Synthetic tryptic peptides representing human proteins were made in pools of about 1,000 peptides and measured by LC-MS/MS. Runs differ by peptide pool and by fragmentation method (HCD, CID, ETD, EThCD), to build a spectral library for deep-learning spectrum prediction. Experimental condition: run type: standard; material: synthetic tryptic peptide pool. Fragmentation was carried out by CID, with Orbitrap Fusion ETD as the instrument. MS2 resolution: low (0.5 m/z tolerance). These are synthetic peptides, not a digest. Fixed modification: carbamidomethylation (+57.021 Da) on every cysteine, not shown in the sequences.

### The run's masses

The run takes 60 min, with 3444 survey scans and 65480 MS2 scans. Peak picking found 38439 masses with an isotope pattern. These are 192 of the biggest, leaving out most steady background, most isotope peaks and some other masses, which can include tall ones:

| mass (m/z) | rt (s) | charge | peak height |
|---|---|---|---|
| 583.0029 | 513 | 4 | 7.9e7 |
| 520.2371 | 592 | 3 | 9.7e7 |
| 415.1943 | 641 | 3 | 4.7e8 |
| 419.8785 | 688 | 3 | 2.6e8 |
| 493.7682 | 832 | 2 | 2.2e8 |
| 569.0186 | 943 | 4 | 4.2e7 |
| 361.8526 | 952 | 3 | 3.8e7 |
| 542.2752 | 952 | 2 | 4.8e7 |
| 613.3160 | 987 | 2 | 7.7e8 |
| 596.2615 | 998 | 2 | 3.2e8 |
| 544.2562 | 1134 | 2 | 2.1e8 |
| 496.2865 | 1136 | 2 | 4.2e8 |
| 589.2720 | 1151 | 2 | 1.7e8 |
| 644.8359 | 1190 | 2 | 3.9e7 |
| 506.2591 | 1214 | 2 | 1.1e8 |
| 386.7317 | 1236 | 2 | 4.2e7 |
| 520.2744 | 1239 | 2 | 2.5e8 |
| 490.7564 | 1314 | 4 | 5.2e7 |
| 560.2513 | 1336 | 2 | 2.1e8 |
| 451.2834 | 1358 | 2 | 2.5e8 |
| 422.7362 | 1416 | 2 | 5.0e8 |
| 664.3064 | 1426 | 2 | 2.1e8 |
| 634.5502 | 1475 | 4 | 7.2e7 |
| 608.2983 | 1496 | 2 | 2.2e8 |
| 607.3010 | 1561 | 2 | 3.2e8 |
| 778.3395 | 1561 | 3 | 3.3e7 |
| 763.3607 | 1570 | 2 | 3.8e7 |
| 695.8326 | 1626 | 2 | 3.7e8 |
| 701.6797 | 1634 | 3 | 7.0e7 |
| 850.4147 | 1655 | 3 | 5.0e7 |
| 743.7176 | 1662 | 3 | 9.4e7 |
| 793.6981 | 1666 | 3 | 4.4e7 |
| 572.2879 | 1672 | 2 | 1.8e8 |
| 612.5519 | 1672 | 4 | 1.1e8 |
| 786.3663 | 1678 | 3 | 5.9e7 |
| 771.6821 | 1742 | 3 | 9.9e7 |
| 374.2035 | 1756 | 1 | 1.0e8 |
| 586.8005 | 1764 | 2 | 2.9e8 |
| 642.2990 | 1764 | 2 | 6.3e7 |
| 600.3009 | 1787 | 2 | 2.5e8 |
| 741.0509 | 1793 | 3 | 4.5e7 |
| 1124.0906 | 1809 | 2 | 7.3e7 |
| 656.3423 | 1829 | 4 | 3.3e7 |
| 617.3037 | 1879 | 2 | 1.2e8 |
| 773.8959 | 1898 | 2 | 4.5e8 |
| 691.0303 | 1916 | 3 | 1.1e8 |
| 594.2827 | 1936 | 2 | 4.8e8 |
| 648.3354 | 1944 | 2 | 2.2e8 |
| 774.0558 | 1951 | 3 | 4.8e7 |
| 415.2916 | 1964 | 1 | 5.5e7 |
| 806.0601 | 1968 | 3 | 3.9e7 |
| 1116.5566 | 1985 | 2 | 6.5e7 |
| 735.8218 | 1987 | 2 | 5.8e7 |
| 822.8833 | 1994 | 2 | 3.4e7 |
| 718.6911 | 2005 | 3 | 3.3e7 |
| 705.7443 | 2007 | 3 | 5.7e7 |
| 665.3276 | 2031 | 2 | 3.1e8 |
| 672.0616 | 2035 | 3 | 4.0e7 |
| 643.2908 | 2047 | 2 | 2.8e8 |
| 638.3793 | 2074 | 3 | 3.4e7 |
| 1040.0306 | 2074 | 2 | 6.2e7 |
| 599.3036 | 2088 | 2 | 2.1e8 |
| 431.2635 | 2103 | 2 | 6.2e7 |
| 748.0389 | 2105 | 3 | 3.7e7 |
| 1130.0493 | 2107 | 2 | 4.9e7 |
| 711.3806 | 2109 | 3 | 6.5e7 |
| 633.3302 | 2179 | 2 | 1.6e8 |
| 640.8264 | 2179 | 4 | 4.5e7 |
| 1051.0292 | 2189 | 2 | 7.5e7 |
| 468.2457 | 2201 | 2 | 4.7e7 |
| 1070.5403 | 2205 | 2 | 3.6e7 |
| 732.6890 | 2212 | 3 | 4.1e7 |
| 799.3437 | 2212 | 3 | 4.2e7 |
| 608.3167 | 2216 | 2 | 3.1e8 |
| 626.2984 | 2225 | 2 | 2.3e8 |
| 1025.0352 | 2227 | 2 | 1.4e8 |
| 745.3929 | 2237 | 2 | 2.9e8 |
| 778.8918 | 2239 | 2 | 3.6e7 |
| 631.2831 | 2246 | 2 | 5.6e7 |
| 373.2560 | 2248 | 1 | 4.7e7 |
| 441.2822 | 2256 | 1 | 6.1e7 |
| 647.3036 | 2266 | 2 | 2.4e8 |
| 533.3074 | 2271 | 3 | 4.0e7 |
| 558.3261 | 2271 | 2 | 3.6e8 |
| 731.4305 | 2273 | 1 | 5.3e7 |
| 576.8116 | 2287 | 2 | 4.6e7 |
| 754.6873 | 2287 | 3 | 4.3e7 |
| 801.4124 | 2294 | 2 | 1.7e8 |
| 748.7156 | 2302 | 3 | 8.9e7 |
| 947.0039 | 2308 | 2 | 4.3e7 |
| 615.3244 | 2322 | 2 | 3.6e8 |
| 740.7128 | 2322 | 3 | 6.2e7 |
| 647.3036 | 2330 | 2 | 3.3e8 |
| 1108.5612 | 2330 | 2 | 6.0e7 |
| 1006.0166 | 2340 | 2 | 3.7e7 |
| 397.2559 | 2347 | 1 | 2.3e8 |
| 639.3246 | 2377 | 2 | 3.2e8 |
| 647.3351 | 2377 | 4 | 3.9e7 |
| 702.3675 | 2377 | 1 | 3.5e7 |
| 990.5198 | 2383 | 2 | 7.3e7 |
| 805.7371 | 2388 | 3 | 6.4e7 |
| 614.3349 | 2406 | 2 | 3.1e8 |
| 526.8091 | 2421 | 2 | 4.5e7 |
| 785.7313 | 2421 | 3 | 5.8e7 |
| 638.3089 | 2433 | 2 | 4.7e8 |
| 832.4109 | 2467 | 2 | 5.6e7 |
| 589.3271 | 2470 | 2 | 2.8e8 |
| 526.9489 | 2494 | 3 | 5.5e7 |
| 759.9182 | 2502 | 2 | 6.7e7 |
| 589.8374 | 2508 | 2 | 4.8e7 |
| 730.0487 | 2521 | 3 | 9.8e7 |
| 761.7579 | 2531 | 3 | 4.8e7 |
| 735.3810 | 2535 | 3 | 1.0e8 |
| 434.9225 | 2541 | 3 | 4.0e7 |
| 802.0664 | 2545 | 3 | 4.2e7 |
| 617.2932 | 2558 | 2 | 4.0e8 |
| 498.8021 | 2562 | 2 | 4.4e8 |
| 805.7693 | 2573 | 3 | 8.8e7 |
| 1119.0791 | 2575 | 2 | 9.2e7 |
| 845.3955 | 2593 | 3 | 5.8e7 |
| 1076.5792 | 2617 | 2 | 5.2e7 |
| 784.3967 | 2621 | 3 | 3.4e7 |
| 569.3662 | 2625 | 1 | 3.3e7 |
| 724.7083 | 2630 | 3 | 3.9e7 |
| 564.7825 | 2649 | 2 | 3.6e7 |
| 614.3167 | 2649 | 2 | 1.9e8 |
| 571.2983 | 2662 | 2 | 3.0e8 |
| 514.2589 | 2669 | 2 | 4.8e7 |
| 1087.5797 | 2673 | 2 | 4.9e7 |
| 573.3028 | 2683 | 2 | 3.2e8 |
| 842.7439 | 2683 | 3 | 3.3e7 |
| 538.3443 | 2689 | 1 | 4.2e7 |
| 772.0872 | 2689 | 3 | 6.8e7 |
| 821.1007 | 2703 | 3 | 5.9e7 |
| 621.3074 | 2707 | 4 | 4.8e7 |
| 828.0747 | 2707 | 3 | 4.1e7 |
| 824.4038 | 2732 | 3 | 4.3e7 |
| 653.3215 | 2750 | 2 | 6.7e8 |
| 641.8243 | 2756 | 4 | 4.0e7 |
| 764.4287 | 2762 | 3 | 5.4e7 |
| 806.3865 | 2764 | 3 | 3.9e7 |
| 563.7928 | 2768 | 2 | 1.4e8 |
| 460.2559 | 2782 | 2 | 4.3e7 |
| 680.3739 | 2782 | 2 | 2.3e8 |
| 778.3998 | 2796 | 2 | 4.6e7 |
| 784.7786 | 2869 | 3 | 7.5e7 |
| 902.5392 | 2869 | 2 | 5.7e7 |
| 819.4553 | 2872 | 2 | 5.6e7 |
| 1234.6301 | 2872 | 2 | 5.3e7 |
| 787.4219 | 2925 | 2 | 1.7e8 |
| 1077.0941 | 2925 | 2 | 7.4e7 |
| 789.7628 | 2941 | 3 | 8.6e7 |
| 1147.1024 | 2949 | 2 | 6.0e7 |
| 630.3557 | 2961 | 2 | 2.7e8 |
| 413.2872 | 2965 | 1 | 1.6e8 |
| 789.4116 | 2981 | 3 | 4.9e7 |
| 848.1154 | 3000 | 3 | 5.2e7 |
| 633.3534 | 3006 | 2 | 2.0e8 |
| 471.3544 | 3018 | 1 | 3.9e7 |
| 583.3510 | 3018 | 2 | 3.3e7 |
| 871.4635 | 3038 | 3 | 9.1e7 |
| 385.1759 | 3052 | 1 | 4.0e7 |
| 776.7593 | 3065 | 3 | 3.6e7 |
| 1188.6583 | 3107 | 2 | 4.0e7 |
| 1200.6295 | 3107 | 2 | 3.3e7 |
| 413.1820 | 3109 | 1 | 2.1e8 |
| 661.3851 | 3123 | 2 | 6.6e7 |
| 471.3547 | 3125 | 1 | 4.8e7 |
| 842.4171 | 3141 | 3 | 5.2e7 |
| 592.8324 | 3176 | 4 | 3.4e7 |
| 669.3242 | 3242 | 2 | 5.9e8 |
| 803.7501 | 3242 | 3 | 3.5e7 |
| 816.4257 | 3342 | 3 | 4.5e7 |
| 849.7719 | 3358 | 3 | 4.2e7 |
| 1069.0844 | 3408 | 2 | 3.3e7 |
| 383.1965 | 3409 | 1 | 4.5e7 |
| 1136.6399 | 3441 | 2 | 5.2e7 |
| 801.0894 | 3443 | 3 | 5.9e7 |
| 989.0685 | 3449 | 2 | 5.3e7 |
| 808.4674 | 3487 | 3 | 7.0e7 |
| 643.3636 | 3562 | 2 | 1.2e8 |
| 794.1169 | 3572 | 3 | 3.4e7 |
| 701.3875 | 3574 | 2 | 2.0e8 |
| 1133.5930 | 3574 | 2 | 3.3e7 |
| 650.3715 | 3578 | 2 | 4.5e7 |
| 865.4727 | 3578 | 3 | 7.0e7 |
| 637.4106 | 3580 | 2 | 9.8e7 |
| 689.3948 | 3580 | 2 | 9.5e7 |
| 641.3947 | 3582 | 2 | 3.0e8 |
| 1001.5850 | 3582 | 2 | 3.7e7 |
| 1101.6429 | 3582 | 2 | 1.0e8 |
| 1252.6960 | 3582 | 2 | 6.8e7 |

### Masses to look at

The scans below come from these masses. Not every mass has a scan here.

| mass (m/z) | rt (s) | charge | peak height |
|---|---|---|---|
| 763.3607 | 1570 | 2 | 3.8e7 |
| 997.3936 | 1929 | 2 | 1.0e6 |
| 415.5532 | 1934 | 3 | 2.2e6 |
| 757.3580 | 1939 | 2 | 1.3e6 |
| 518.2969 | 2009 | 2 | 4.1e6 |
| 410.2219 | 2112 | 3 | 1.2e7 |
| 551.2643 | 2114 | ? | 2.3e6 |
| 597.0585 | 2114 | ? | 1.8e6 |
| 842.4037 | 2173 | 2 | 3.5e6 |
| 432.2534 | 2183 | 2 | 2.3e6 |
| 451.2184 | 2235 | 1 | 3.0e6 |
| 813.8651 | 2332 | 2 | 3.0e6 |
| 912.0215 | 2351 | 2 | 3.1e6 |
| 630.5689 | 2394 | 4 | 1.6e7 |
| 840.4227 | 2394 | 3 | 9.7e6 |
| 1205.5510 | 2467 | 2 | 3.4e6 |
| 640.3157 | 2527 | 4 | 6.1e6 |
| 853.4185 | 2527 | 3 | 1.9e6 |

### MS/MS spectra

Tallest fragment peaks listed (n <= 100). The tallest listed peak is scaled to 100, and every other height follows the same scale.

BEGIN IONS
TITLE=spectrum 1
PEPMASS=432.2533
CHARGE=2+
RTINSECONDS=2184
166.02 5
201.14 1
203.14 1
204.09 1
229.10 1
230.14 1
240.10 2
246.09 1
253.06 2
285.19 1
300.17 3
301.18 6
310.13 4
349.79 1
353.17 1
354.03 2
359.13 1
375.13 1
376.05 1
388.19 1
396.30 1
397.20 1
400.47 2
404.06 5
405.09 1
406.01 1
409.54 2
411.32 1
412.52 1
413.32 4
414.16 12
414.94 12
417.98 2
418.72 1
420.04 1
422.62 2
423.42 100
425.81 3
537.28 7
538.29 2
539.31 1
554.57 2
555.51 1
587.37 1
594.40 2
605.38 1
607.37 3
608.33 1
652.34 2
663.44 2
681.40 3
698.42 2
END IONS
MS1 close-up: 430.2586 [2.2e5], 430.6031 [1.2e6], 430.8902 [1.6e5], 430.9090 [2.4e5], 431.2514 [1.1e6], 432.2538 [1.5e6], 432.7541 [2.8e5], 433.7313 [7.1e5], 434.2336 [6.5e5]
Leading candidate: QKLALGSF
Probability: 99%
Also possible: none
Assigned peaks: 166.02 [y1] | 310.13 [y3] | 607.37 [y6] | 554.57 [b5] | 698.42 [b7] | 537.28 [b5-NH3] | 681.40 [b7-NH3] | 413.32 [a4] | 538.29 [b5-NH3 M+1] | 608.33 [y6 M+1]

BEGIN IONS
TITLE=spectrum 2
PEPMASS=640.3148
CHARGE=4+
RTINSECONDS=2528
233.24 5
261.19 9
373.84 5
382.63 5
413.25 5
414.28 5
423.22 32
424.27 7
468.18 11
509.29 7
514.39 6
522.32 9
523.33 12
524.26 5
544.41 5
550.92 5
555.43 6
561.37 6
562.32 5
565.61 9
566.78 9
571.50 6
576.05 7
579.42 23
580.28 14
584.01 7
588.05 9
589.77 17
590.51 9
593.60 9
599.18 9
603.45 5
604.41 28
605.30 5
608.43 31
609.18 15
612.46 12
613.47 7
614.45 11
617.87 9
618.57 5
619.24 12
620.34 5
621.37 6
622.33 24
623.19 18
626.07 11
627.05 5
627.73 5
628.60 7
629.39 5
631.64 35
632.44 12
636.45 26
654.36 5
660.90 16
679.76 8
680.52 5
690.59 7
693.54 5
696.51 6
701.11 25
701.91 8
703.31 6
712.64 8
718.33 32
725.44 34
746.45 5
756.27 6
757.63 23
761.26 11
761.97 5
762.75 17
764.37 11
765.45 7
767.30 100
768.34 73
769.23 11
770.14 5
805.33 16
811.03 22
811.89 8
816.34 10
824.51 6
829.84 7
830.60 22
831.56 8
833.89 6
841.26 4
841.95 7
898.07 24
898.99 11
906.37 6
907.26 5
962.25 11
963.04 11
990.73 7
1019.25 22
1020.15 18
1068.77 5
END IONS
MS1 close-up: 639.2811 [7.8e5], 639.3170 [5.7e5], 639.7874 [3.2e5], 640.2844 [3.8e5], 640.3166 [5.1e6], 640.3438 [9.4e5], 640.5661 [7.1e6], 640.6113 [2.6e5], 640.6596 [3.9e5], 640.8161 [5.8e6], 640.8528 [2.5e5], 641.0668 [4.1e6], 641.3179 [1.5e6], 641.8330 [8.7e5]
Leading candidate: AGQESQHCFLLLHCLQGGVFTR
Probability: 99%
Also possible: none
Assigned peaks: 423.22 [y3] | 522.32 [y4] | 579.42 [y5] | 764.37 [y7] | 588.05 [y10 2+] | 701.11 [y12 2+] | 757.63 [y13 2+] | 725.44 [y18 3+] | 811.03 [y20 3+] | 523.33 [b9 2+] | 761.26 [b13 2+] | 898.07 [b15 2+] | 599.18 [b15 3+] | 962.25 [b16 2+] | 660.90 [b17 3+] | 1019.25 [b18 2+] | 746.45 [y7-H2O] | 636.45 [y6 or b11 2+] | 424.27 [y3 M+1] | 765.45 [y7 M+1]

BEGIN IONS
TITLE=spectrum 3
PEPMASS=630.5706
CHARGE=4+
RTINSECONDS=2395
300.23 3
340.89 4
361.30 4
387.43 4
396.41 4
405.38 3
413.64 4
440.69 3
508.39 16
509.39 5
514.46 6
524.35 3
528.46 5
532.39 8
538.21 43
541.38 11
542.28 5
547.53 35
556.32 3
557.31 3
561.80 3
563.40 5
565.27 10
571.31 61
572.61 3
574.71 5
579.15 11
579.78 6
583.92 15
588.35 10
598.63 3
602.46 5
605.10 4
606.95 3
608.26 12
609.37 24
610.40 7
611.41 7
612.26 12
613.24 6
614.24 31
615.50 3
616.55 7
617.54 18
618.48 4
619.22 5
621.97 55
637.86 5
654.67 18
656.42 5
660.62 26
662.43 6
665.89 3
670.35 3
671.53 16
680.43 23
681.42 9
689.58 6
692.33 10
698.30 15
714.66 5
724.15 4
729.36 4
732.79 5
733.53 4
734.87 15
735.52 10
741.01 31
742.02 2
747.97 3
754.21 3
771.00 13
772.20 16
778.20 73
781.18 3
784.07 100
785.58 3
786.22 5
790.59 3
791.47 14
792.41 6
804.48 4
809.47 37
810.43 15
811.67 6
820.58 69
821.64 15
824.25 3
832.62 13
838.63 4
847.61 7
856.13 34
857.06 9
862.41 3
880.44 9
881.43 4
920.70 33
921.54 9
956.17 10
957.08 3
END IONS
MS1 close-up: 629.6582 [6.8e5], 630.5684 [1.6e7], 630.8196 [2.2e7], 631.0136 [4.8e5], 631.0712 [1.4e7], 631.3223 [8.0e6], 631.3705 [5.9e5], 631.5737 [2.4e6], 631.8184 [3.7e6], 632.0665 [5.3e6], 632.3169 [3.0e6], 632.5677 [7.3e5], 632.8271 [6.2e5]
Leading candidate: GLEQIERDNSFHNVAEATFTLK
Probability: 99%
Also possible: none
Assigned peaks: 361.30 [y3] | 508.39 [y4] | 609.37 [y5] | 680.43 [y6] | 809.47 [y7] | 880.44 [y8] | 617.54 [y16 3+] | 660.62 [y17 3+] | 698.30 [y18 3+] | 741.01 [y19 3+] | 784.07 [y20 3+] | 300.23 [b3] | 541.38 [b5] | 670.35 [b6] | 771.00 [b13 2+] | 820.58 [b14 2+] | 856.13 [b15 2+] | 571.31 [b15 3+] | 920.70 [b16 2+] | 614.24 [b16 3+] | 956.17 [b17 2+] | 671.53 [b18 3+] | 791.47 [y7-H2O] | 547.53 [b14 3+ or y10 2+] | 509.39 [y4 M+1] | 610.40 [y5 M+1] | 681.42 [y6 M+1] | 810.43 [y7 M+1] | 881.43 [y8 M+1]

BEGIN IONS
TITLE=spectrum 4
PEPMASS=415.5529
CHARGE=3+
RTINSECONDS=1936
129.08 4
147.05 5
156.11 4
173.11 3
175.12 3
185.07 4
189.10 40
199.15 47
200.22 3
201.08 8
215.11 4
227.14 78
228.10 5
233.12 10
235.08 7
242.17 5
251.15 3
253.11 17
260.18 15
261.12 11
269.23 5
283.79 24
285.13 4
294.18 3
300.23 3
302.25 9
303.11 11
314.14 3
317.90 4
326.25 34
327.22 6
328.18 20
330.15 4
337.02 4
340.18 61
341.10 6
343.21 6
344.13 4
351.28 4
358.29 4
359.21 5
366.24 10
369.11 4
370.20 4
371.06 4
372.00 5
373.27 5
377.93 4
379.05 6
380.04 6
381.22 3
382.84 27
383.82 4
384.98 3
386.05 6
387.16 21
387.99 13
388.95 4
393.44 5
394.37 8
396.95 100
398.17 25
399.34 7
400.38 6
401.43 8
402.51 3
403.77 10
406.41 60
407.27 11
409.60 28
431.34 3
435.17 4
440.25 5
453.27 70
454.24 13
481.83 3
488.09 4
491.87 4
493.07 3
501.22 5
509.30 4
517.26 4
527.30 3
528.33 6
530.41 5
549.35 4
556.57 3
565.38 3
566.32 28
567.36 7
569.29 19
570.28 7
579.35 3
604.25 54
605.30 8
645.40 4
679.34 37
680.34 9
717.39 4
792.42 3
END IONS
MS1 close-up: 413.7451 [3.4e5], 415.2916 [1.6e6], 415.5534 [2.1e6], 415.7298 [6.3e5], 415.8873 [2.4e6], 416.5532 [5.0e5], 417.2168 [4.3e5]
Leading candidate: M(+15.99)PHSPLISIPH
Probability: 99%
Also possible: none
Assigned peaks: 156.11 [y1] | 253.11 [y2] | 366.24 [y3] | 453.27 [y4] | 792.42 [b7] | 396.95 [b7 2+] | 227.14 [y4 2+ or b2-H2O] | 283.79 [y5 2+ or b5 2+] | 340.18 [y6 2+ or b6 2+] | 566.32 [y5 or b5] | 679.34 [b6 or y6] | 409.60 [precursor-H2O 3+] | 454.24 [y4 M+1]

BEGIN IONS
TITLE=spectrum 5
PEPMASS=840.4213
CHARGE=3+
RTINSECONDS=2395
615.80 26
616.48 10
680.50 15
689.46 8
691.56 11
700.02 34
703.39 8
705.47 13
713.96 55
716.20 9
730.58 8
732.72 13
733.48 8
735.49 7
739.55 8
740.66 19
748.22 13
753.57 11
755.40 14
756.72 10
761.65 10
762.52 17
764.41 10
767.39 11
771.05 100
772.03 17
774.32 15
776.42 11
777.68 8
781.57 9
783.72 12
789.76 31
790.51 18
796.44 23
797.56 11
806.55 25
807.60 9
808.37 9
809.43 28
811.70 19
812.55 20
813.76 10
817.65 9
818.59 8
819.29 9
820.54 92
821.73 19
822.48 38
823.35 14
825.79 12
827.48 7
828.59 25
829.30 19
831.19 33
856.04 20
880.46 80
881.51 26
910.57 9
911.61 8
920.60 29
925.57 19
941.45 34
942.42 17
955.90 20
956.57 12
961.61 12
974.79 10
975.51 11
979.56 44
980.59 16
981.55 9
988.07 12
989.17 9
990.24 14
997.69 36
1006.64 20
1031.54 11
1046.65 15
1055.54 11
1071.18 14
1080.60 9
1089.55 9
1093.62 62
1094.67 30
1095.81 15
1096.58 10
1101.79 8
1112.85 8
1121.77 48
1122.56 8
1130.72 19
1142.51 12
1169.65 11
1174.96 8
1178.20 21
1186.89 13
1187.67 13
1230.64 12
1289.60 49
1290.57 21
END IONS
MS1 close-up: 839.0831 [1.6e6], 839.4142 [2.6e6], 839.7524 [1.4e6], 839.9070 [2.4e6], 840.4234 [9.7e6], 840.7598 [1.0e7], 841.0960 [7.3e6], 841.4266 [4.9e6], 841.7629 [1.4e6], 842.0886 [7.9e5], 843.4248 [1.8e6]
The same neutral mass as scan 3, at another charge and at about the same time. Recurring here: scan 3's b13 2+, b14 2+, b15 2+, b16 2+, y7 and y8.
Leading candidate: GLEQIERDNSFHNVAEATFTLK
Probability: 99%
Also possible: none
Assigned peaks: 809.43 [y7] | 880.46 [y8] | 979.56 [y9] | 1093.62 [y10] | 1230.64 [y11] | 615.80 [y11 2+] | 689.46 [y12 2+] | 789.76 [y14 2+] | 925.57 [y16 2+] | 1046.65 [y18 2+] | 1174.96 [y20 2+] | 941.45 [b8] | 1055.54 [b9] | 1142.51 [b10] | 1289.60 [b11] | 713.96 [b12 2+] | 771.05 [b13 2+] | 820.54 [b14 2+] | 856.04 [b15 2+] | 920.60 [b16 2+] | 1006.64 [b18 2+] | 1130.72 [b20 2+] | 1101.79 [y19-H2O 2+] | 997.69 [b18-H2O 2+] | 1121.77 [b20-H2O 2+] | 881.51 [y8 M+1] | 942.42 [b8 M+1] | 980.59 [y9 M+1] | 1094.67 [y10 M+1] | 1290.57 [b11 M+1]

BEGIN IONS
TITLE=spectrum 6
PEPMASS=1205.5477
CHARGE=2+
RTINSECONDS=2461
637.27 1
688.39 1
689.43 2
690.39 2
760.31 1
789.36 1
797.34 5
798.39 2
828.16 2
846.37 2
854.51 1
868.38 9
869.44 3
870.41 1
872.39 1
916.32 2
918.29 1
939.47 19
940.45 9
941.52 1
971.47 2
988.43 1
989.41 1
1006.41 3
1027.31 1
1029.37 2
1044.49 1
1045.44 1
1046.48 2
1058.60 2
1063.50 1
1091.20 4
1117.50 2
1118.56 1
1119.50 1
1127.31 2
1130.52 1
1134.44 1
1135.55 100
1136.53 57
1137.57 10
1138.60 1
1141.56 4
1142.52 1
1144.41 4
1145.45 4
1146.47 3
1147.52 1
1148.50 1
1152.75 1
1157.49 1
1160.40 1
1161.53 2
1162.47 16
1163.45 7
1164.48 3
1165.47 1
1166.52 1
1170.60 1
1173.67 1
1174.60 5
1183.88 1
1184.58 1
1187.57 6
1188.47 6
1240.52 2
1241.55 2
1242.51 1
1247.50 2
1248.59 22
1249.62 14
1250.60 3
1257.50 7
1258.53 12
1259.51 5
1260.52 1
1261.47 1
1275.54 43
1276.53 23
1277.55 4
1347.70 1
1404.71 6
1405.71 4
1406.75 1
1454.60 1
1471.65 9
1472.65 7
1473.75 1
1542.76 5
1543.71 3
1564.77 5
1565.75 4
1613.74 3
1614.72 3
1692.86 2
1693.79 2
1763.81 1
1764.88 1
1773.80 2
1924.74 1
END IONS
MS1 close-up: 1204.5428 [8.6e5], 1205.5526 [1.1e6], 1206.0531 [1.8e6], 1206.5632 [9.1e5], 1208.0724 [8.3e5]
Leading candidate: TQQECAQCGVIPVAACTFDVR
Probability: 99%
Also possible: none
Assigned peaks: 797.34 [y6] | 868.38 [y7] | 939.47 [y8] | 1135.55 [y10] | 1248.59 [y11] | 1404.71 [y13] | 1564.77 [y14] | 1091.20 [y19 2+] | 846.37 [b7] | 1006.41 [b8] | 1162.47 [b10] | 1275.54 [b11] | 1471.65 [b13] | 1542.76 [b14] | 1613.74 [b15] | 1144.41 [b10-H2O] | 1145.45 [b10-NH3] | 1257.50 [b11-H2O] | 1258.53 [b11-NH3] | 1247.50 [a11] | 798.39 [y6 M+1] | 869.44 [y7 M+1] | 940.45 [y8 M+1] | 1136.53 [y10 M+1] | 1146.47 [b10-NH3 M+1] | 1163.45 [b10 M+1] | 1249.62 [y11 M+1] | 1259.51 [b11-NH3 M+1] | 1276.53 [b11 M+1] | 1405.71 [y13 M+1] | 1472.65 [b13 M+1] | 1543.71 [b14 M+1] | 1565.75 [y14 M+1] | 1614.72 [b15 M+1]

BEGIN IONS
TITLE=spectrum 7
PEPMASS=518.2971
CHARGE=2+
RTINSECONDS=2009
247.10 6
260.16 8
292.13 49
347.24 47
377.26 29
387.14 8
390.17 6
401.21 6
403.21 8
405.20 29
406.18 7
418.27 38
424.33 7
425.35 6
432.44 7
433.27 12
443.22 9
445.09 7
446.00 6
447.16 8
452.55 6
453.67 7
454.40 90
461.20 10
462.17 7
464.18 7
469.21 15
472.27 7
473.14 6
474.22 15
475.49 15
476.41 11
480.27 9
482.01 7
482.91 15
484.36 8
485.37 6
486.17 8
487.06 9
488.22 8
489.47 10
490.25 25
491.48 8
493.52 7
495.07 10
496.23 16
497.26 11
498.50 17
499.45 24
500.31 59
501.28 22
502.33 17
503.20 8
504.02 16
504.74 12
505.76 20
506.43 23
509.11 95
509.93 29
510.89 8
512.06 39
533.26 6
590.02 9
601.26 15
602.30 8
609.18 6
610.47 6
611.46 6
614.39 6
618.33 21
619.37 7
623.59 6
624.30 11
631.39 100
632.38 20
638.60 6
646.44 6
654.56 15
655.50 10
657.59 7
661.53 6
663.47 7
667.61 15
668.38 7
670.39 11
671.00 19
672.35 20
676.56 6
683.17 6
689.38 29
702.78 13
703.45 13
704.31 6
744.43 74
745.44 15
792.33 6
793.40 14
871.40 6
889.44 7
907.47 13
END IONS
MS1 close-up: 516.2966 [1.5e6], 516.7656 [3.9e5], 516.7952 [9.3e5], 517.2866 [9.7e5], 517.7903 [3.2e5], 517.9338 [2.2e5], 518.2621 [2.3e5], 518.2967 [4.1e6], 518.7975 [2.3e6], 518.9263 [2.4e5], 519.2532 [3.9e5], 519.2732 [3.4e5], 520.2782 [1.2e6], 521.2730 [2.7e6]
Leading candidate: AGYINVASLK
Probability: 99%
Also possible: none
Assigned peaks: 260.16 [y2] | 347.24 [y3] | 418.27 [y4] | 631.39 [y6] | 744.43 [y7] | 907.47 [y8] | 454.40 [y8 2+] | 482.91 [y9 2+] | 292.13 [b3] | 405.20 [b4] | 618.33 [b6] | 689.38 [b7] | 889.44 [b9] | 401.21 [y4-NH3] | 500.31 [y5-NH3] | 614.39 [y6-NH3] | 387.14 [b4-H2O] | 601.26 [b6-NH3] | 672.35 [b7-NH3] | 871.40 [b9-H2O] | 377.26 [a4] | 509.11 [precursor-H2O 2+] | 406.18 [b4 M+1] | 602.30 [b6-NH3 M+1] | 619.37 [b6 M+1] | 632.38 [y6 M+1] | 745.44 [y7 M+1]

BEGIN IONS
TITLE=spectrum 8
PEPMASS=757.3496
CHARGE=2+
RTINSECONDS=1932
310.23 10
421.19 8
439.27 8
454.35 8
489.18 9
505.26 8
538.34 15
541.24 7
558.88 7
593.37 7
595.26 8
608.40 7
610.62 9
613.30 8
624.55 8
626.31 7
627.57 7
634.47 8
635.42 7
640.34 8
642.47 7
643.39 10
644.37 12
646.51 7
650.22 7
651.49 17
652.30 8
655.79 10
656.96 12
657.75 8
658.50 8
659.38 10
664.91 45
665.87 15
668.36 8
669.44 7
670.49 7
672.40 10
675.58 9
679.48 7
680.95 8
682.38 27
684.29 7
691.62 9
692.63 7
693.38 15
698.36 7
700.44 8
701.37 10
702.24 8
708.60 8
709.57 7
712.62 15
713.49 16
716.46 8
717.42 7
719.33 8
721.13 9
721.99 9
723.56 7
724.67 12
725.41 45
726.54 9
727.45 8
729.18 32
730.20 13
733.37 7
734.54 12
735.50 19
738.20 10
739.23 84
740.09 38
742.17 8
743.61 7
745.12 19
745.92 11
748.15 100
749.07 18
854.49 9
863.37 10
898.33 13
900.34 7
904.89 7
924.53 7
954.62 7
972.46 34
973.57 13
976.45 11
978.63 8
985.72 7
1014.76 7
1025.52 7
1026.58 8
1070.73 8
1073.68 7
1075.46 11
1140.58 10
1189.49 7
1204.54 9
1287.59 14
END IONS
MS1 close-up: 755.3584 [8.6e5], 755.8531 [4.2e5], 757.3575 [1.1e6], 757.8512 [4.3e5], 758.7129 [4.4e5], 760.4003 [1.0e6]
Leading candidate: PEM(+15.99)DTCIIVEYK
Probability: 99%
Also possible: none
Assigned peaks: 310.23 [y2] | 439.27 [y3] | 538.34 [y4] | 651.49 [y5] | 924.53 [y7] | 1025.52 [y8] | 1140.58 [y9] | 1287.59 [y10] | 644.37 [y10 2+] | 489.18 [b4] | 863.37 [b7] | 976.45 [b8] | 1075.46 [b9] | 1204.54 [b10] | 421.19 [y3-H2O] | 634.47 [y5-NH3] | 748.15 [precursor-H2O 2+] | 652.30 [y5 M+1]

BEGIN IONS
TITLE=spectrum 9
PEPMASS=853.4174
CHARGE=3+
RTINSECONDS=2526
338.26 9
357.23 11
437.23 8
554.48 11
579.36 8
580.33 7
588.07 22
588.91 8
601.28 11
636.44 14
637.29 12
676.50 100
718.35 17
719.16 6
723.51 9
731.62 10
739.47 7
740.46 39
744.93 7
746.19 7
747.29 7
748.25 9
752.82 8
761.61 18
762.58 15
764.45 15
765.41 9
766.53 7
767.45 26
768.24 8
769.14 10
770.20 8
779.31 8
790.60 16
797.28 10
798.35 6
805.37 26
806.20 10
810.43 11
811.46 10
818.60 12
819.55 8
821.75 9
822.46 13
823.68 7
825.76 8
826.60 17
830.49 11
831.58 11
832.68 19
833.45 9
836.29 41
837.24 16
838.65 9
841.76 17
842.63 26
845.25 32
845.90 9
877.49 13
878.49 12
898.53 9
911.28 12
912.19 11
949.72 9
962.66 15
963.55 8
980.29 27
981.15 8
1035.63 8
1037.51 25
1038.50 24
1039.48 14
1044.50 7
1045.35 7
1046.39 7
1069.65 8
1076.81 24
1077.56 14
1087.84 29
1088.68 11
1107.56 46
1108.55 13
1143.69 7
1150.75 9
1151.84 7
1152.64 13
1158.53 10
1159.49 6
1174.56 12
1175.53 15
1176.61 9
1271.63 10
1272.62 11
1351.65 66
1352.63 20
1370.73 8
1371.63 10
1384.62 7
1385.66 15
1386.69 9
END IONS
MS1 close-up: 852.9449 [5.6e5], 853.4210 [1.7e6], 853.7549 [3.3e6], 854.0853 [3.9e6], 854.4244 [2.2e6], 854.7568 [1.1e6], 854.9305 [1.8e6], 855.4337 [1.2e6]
Same neutral mass as scan 2, at another charge and at about the same time. Shared peaks include that scan's b13 2+, y5 and y7.
Leading candidate: AGQESQHCFLLLHCLQGGVFTR
Probability: 99%
Also possible: none
Assigned peaks: 579.36 [y5] | 764.45 [y7] | 877.49 [y8] | 1037.51 [y9] | 1174.56 [y10] | 911.28 [y15 2+] | 601.28 [b6] | 1158.53 [b10] | 1271.63 [b11] | 1384.62 [b12] | 761.61 [b13 2+] | 636.44 [y6 or b11 2+] | 765.41 [y7 M+1] | 1159.49 [b10 M+1]

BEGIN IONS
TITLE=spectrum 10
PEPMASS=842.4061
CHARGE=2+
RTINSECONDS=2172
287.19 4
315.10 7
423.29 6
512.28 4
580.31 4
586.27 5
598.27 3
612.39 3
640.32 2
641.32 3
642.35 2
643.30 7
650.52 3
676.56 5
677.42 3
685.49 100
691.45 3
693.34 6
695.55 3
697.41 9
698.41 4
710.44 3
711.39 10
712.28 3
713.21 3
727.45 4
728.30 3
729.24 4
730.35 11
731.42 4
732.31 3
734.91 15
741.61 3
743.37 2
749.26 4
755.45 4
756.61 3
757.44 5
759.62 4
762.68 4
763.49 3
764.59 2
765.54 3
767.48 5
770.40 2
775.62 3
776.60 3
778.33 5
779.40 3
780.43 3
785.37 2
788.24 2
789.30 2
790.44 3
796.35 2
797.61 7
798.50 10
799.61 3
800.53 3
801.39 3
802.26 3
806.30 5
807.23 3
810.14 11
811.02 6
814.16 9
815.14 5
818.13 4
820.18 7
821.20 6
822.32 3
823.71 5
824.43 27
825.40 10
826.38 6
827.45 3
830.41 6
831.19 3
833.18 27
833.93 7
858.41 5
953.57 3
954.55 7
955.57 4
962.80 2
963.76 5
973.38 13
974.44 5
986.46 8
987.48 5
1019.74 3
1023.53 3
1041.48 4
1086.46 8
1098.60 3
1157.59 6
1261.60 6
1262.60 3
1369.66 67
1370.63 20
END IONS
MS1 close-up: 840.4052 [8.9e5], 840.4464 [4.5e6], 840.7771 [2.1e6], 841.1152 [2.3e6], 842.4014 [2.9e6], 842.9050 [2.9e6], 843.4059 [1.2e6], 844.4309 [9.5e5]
Leading candidate: SGAVPDALDQSGYGPLH
Probability: 99%
Also possible: none
Assigned peaks: 423.29 [y4] | 586.27 [y5] | 643.30 [y6] | 730.35 [y7] | 858.41 [y8] | 973.38 [y9] | 1086.46 [y10] | 1157.59 [y11] | 1369.66 [y13] | 685.49 [y13 2+] | 734.91 [y14 2+] | 315.10 [b4] | 598.27 [b7] | 711.39 [b8] | 826.38 [b9] | 954.55 [b10] | 1041.48 [b11] | 1098.60 [b12] | 1261.60 [b13] | 580.31 [b7-H2O] | 693.34 [b8-H2O] | 1023.53 [b11-H2O] | 287.19 [a4] | 833.18 [precursor-H2O 2+] | 731.42 [y7 M+1] | 827.45 [b9 M+1] | 955.57 [b10 M+1] | 974.44 [y9 M+1] | 1262.60 [b13 M+1] | 1370.63 [y13 M+1]

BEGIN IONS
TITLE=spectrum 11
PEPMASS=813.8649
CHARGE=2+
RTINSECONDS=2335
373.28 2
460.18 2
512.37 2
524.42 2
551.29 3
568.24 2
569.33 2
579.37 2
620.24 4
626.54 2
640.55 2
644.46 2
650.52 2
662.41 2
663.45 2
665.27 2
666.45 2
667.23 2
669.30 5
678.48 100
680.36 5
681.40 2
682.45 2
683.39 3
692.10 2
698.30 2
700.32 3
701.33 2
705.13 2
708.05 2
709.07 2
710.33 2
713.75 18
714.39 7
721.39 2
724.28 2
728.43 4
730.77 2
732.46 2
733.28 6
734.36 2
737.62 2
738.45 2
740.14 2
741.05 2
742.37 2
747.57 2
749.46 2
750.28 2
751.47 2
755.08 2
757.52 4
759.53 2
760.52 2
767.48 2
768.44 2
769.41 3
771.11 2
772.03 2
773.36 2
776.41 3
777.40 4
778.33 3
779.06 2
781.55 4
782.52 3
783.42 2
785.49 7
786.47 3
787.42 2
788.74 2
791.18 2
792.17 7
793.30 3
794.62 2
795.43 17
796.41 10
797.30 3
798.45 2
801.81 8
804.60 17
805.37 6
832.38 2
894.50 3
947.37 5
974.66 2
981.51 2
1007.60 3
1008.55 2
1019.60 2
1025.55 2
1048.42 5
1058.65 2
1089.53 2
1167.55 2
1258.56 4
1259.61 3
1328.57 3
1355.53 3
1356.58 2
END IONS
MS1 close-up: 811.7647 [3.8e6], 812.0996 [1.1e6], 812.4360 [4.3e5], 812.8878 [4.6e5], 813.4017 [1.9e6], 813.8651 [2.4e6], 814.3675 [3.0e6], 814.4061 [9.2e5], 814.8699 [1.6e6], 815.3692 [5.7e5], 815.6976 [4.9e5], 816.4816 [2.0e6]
Leading candidate: AEAPPLTDVLCSHCG
Probability: 99%
Also possible: none
Assigned peaks: 620.24 [y5] | 733.28 [y6] | 832.38 [y7] | 947.37 [y8] | 1048.42 [y9] | 1258.56 [y11] | 1355.53 [y12] | 678.48 [y12 2+] | 713.75 [y13 2+] | 680.36 [b7] | 795.43 [b8] | 894.50 [b9] | 1007.60 [b10] | 1167.55 [b11] | 662.41 [b7-H2O] | 777.40 [b8-H2O] | 551.29 [a6] | 804.60 [precursor-H2O 2+] | 681.40 [b7 M+1] | 734.36 [y6 M+1] | 796.41 [b8 M+1] | 1008.55 [b10 M+1] | 1259.61 [y11 M+1] | 1356.58 [y12 M+1]

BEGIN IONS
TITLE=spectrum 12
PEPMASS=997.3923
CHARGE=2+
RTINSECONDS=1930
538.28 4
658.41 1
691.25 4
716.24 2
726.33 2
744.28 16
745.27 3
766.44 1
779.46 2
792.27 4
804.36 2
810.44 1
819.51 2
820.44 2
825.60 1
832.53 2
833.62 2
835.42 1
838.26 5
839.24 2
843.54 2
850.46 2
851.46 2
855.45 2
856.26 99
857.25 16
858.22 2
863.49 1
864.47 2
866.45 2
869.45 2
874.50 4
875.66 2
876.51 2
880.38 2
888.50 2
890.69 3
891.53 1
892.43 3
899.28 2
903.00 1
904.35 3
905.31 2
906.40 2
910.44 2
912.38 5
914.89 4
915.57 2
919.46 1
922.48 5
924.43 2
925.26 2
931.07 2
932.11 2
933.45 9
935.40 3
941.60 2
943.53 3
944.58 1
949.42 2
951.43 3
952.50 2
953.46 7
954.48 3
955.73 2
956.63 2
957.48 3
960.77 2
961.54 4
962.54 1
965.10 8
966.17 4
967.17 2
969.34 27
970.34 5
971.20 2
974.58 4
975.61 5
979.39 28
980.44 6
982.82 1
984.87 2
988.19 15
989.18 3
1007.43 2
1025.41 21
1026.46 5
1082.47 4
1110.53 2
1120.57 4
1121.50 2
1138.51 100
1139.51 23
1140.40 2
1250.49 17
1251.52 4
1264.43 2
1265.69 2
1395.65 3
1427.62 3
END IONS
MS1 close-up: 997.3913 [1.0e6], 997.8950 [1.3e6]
Leading candidate: MDSHSGEPALLPCGTCDM(+15.99)
Probability: 99%
Also possible: none
Assigned peaks: 856.26 [y7] | 969.34 [y8] | 1082.47 [y9] | 1250.49 [y11] | 874.50 [y16 2+] | 744.28 [b7] | 912.38 [b9] | 1025.41 [b10] | 1138.51 [b11] | 1395.65 [b13] | 838.26 [y7-H2O] | 951.43 [y8-H2O] | 726.33 [b7-H2O] | 1120.57 [b11-H2O] | 1110.53 [a11] | 988.19 [precursor-H2O 2+] | 745.27 [b7 M+1] | 839.24 [y7-H2O M+1] | 857.25 [y7 M+1] | 970.34 [y8 M+1] | 1026.46 [b10 M+1] | 1121.50 [b11-H2O M+1] | 1139.51 [b11 M+1] | 1251.52 [y11 M+1]

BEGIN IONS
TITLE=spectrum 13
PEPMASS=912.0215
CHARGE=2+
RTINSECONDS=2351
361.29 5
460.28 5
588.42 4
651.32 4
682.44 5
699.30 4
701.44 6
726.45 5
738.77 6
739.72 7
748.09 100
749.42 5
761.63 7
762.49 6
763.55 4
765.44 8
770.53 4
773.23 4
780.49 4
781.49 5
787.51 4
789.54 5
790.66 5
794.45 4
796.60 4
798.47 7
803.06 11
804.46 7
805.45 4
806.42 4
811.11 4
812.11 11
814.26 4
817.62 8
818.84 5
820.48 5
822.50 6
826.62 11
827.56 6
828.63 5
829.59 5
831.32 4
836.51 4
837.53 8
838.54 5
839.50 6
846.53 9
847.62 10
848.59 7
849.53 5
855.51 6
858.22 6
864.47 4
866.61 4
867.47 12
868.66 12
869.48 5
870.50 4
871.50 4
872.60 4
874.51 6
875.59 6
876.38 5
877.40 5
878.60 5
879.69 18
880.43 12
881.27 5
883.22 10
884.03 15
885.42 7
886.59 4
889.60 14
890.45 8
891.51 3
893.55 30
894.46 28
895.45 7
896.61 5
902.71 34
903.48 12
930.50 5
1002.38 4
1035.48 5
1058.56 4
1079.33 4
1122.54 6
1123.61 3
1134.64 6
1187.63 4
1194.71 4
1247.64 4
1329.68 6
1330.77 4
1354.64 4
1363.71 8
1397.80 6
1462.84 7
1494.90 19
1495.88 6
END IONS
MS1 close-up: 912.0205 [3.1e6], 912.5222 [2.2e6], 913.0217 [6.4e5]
Leading candidate: LSQPPLEQTQLQVKTL
Probability: 99%
Also possible: none
Assigned peaks: 361.29 [y3] | 460.28 [y4] | 588.42 [y5] | 701.44 [y6] | 829.59 [y7] | 930.50 [y8] | 1058.56 [y9] | 1187.63 [y10] | 1397.80 [y12] | 1494.90 [y13] | 748.09 [y13 2+] | 812.11 [y14 2+] | 765.44 [b7] | 893.55 [b8] | 1122.54 [b10] | 1363.71 [b12] | 1462.84 [b13] | 803.06 [y14-H2O 2+] | 846.53 [b15 2+ or y15-H2O 2+] | 902.71 [precursor-H2O 2+] | 1123.61 [b10 M+1] | 1495.88 [y13 M+1]

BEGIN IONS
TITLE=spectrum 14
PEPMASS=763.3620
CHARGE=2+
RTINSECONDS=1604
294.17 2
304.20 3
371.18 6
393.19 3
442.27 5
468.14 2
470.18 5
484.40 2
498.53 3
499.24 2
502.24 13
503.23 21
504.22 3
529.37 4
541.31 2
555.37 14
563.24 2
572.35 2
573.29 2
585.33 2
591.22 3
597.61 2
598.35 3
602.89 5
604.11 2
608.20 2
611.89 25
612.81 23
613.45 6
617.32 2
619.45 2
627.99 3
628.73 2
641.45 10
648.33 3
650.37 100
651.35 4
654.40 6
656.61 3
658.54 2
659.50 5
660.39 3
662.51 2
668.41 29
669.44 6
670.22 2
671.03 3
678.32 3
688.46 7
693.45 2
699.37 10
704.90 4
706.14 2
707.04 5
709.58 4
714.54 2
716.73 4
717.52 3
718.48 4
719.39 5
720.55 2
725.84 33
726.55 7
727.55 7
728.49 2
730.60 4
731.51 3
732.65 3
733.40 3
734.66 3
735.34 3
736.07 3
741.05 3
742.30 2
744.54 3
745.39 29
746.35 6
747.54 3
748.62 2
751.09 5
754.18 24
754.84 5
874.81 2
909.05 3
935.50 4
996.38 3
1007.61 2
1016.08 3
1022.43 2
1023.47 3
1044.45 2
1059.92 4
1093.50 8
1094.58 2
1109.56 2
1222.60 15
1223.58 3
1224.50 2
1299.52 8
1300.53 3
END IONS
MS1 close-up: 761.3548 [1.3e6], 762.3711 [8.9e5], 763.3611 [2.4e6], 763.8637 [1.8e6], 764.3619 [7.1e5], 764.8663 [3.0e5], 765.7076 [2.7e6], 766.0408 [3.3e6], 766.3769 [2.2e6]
Leading candidate: LLPSANHSDSAELDG
Probability: 99%
Also possible: none
Assigned peaks: 304.20 [y3] | 591.22 [y6] | 1044.45 [y10] | 1299.52 [y13] | 650.37 [y13 2+] | 935.50 [b9] | 1022.43 [b10] | 1093.50 [b11] | 1222.60 [b12] | 611.89 [b12 2+] | 668.41 [b13 2+] | 725.84 [b14 2+] | 641.45 [y13-H2O 2+] | 393.19 [b4-H2O] | 754.18 [precursor-H2O 2+] | 1094.58 [b11 M+1] | 1223.58 [b12 M+1] | 1300.53 [y13 M+1]

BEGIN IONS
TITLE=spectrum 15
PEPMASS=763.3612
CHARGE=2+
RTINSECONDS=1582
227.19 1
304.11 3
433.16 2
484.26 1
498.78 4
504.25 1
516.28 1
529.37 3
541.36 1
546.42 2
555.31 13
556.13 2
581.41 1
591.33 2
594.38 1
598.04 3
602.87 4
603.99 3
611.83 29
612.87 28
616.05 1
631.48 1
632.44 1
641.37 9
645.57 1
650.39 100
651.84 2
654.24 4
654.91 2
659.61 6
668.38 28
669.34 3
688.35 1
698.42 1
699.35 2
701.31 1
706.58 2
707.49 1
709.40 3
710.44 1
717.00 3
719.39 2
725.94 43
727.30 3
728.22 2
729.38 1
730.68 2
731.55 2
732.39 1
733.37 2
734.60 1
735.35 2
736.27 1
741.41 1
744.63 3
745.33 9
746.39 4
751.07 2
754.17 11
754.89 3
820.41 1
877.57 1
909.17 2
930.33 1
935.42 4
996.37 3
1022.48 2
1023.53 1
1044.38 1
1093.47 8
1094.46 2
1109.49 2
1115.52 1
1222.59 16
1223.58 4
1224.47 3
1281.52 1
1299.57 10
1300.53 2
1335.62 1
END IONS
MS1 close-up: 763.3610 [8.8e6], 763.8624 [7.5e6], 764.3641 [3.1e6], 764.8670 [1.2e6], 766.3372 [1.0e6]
Same precursor as scan 14 and at about the same time. Recurring here: scan 14's b11, b12, b12 2+, b13 2+, b14 2+, y3, y13 and y13 2+.
Leading candidate: LLPSANHSDSAELDG
Probability: 99%
Also possible: none
Assigned peaks: 304.11 [y3] | 433.16 [y4] | 1299.57 [y13] | 650.39 [y13 2+] | 935.42 [b9] | 1022.48 [b10] | 1093.47 [b11] | 1222.59 [b12] | 611.83 [b12 2+] | 668.38 [b13 2+] | 725.94 [b14 2+] | 641.37 [y13-H2O 2+] | 754.17 [precursor-H2O 2+] | 1023.53 [b10 M+1] | 1094.46 [b11 M+1] | 1223.58 [b12 M+1] | 1300.53 [y13 M+1]

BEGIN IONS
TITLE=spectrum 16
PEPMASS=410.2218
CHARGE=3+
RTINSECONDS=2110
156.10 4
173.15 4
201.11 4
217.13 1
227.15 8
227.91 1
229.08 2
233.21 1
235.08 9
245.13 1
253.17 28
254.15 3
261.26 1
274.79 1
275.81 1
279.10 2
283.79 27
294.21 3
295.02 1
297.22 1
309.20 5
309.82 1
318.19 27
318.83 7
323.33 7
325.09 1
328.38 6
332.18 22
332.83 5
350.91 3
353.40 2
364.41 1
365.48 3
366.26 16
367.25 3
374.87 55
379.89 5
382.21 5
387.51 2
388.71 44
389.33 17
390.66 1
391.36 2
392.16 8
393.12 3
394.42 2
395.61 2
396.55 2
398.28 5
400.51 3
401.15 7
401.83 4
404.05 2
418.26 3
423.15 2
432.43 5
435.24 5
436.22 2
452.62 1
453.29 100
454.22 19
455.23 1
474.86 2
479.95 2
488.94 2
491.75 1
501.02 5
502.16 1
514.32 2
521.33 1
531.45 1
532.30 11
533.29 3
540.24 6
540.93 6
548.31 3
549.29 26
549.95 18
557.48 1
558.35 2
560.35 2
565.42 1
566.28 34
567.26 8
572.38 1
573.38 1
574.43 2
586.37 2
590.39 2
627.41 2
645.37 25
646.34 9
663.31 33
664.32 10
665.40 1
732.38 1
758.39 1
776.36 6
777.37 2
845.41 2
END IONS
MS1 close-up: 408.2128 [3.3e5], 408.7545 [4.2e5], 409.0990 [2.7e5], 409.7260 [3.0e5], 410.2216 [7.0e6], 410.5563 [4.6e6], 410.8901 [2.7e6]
Compared with scan 4, this peptide measures about 15.99 Da lighter. Recurring here: that scan's y1, y2 and y4.
Leading candidate: MPHSPLISIPH
Probability: 99%
Also possible: none
Assigned peaks: 156.10 [y1] | 253.17 [y2] | 453.29 [y4] | 566.28 [y5] | 283.79 [y5 2+] | 501.02 [y9 2+] | 549.29 [y10 2+] | 663.31 [b6] | 332.18 [b6 2+] | 235.08 [y2-H2O] | 532.30 [b5-H2O] | 645.37 [b6-H2O] | 201.11 [a2] | 366.26 [y3 or b3] | 388.71 [b7 2+ or y7 2+] | 454.22 [y4 M+1] | 533.29 [b5-H2O M+1] | 567.26 [y5 M+1] | 646.34 [b6-H2O M+1] | 664.32 [b6 M+1]

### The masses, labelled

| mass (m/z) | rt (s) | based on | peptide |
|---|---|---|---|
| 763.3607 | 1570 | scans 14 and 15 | LLPSANHSDSAELDG |
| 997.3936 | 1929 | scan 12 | MDSHSGEPALLPCGTCDM(+15.99) |
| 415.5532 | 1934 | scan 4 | M(+15.99)PHSPLISIPH |
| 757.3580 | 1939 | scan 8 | PEM(+15.99)DTCIIVEYK |
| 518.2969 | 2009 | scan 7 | AGYINVASLK |
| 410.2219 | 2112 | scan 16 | MPHSPLISIPH |
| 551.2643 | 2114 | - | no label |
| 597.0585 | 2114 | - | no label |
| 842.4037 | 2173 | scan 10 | SGAVPDALDQSGYGPLH |
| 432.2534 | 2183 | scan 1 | QKLALGSF |
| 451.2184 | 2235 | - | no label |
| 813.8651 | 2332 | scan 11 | AEAPPLTDVLCSHCG |
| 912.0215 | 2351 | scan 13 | LSQPPLEQTQLQVKTL |
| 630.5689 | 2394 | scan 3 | GLEQIERDNSFHNVAEATFTLK |
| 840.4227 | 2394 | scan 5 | GLEQIERDNSFHNVAEATFTLK |
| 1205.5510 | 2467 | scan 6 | TQQECAQCGVIPVAACTFDVR |
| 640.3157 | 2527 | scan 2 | AGQESQHCFLLLHCLQGGVFTR |
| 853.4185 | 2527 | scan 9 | AGQESQHCFLLLHCLQGGVFTR |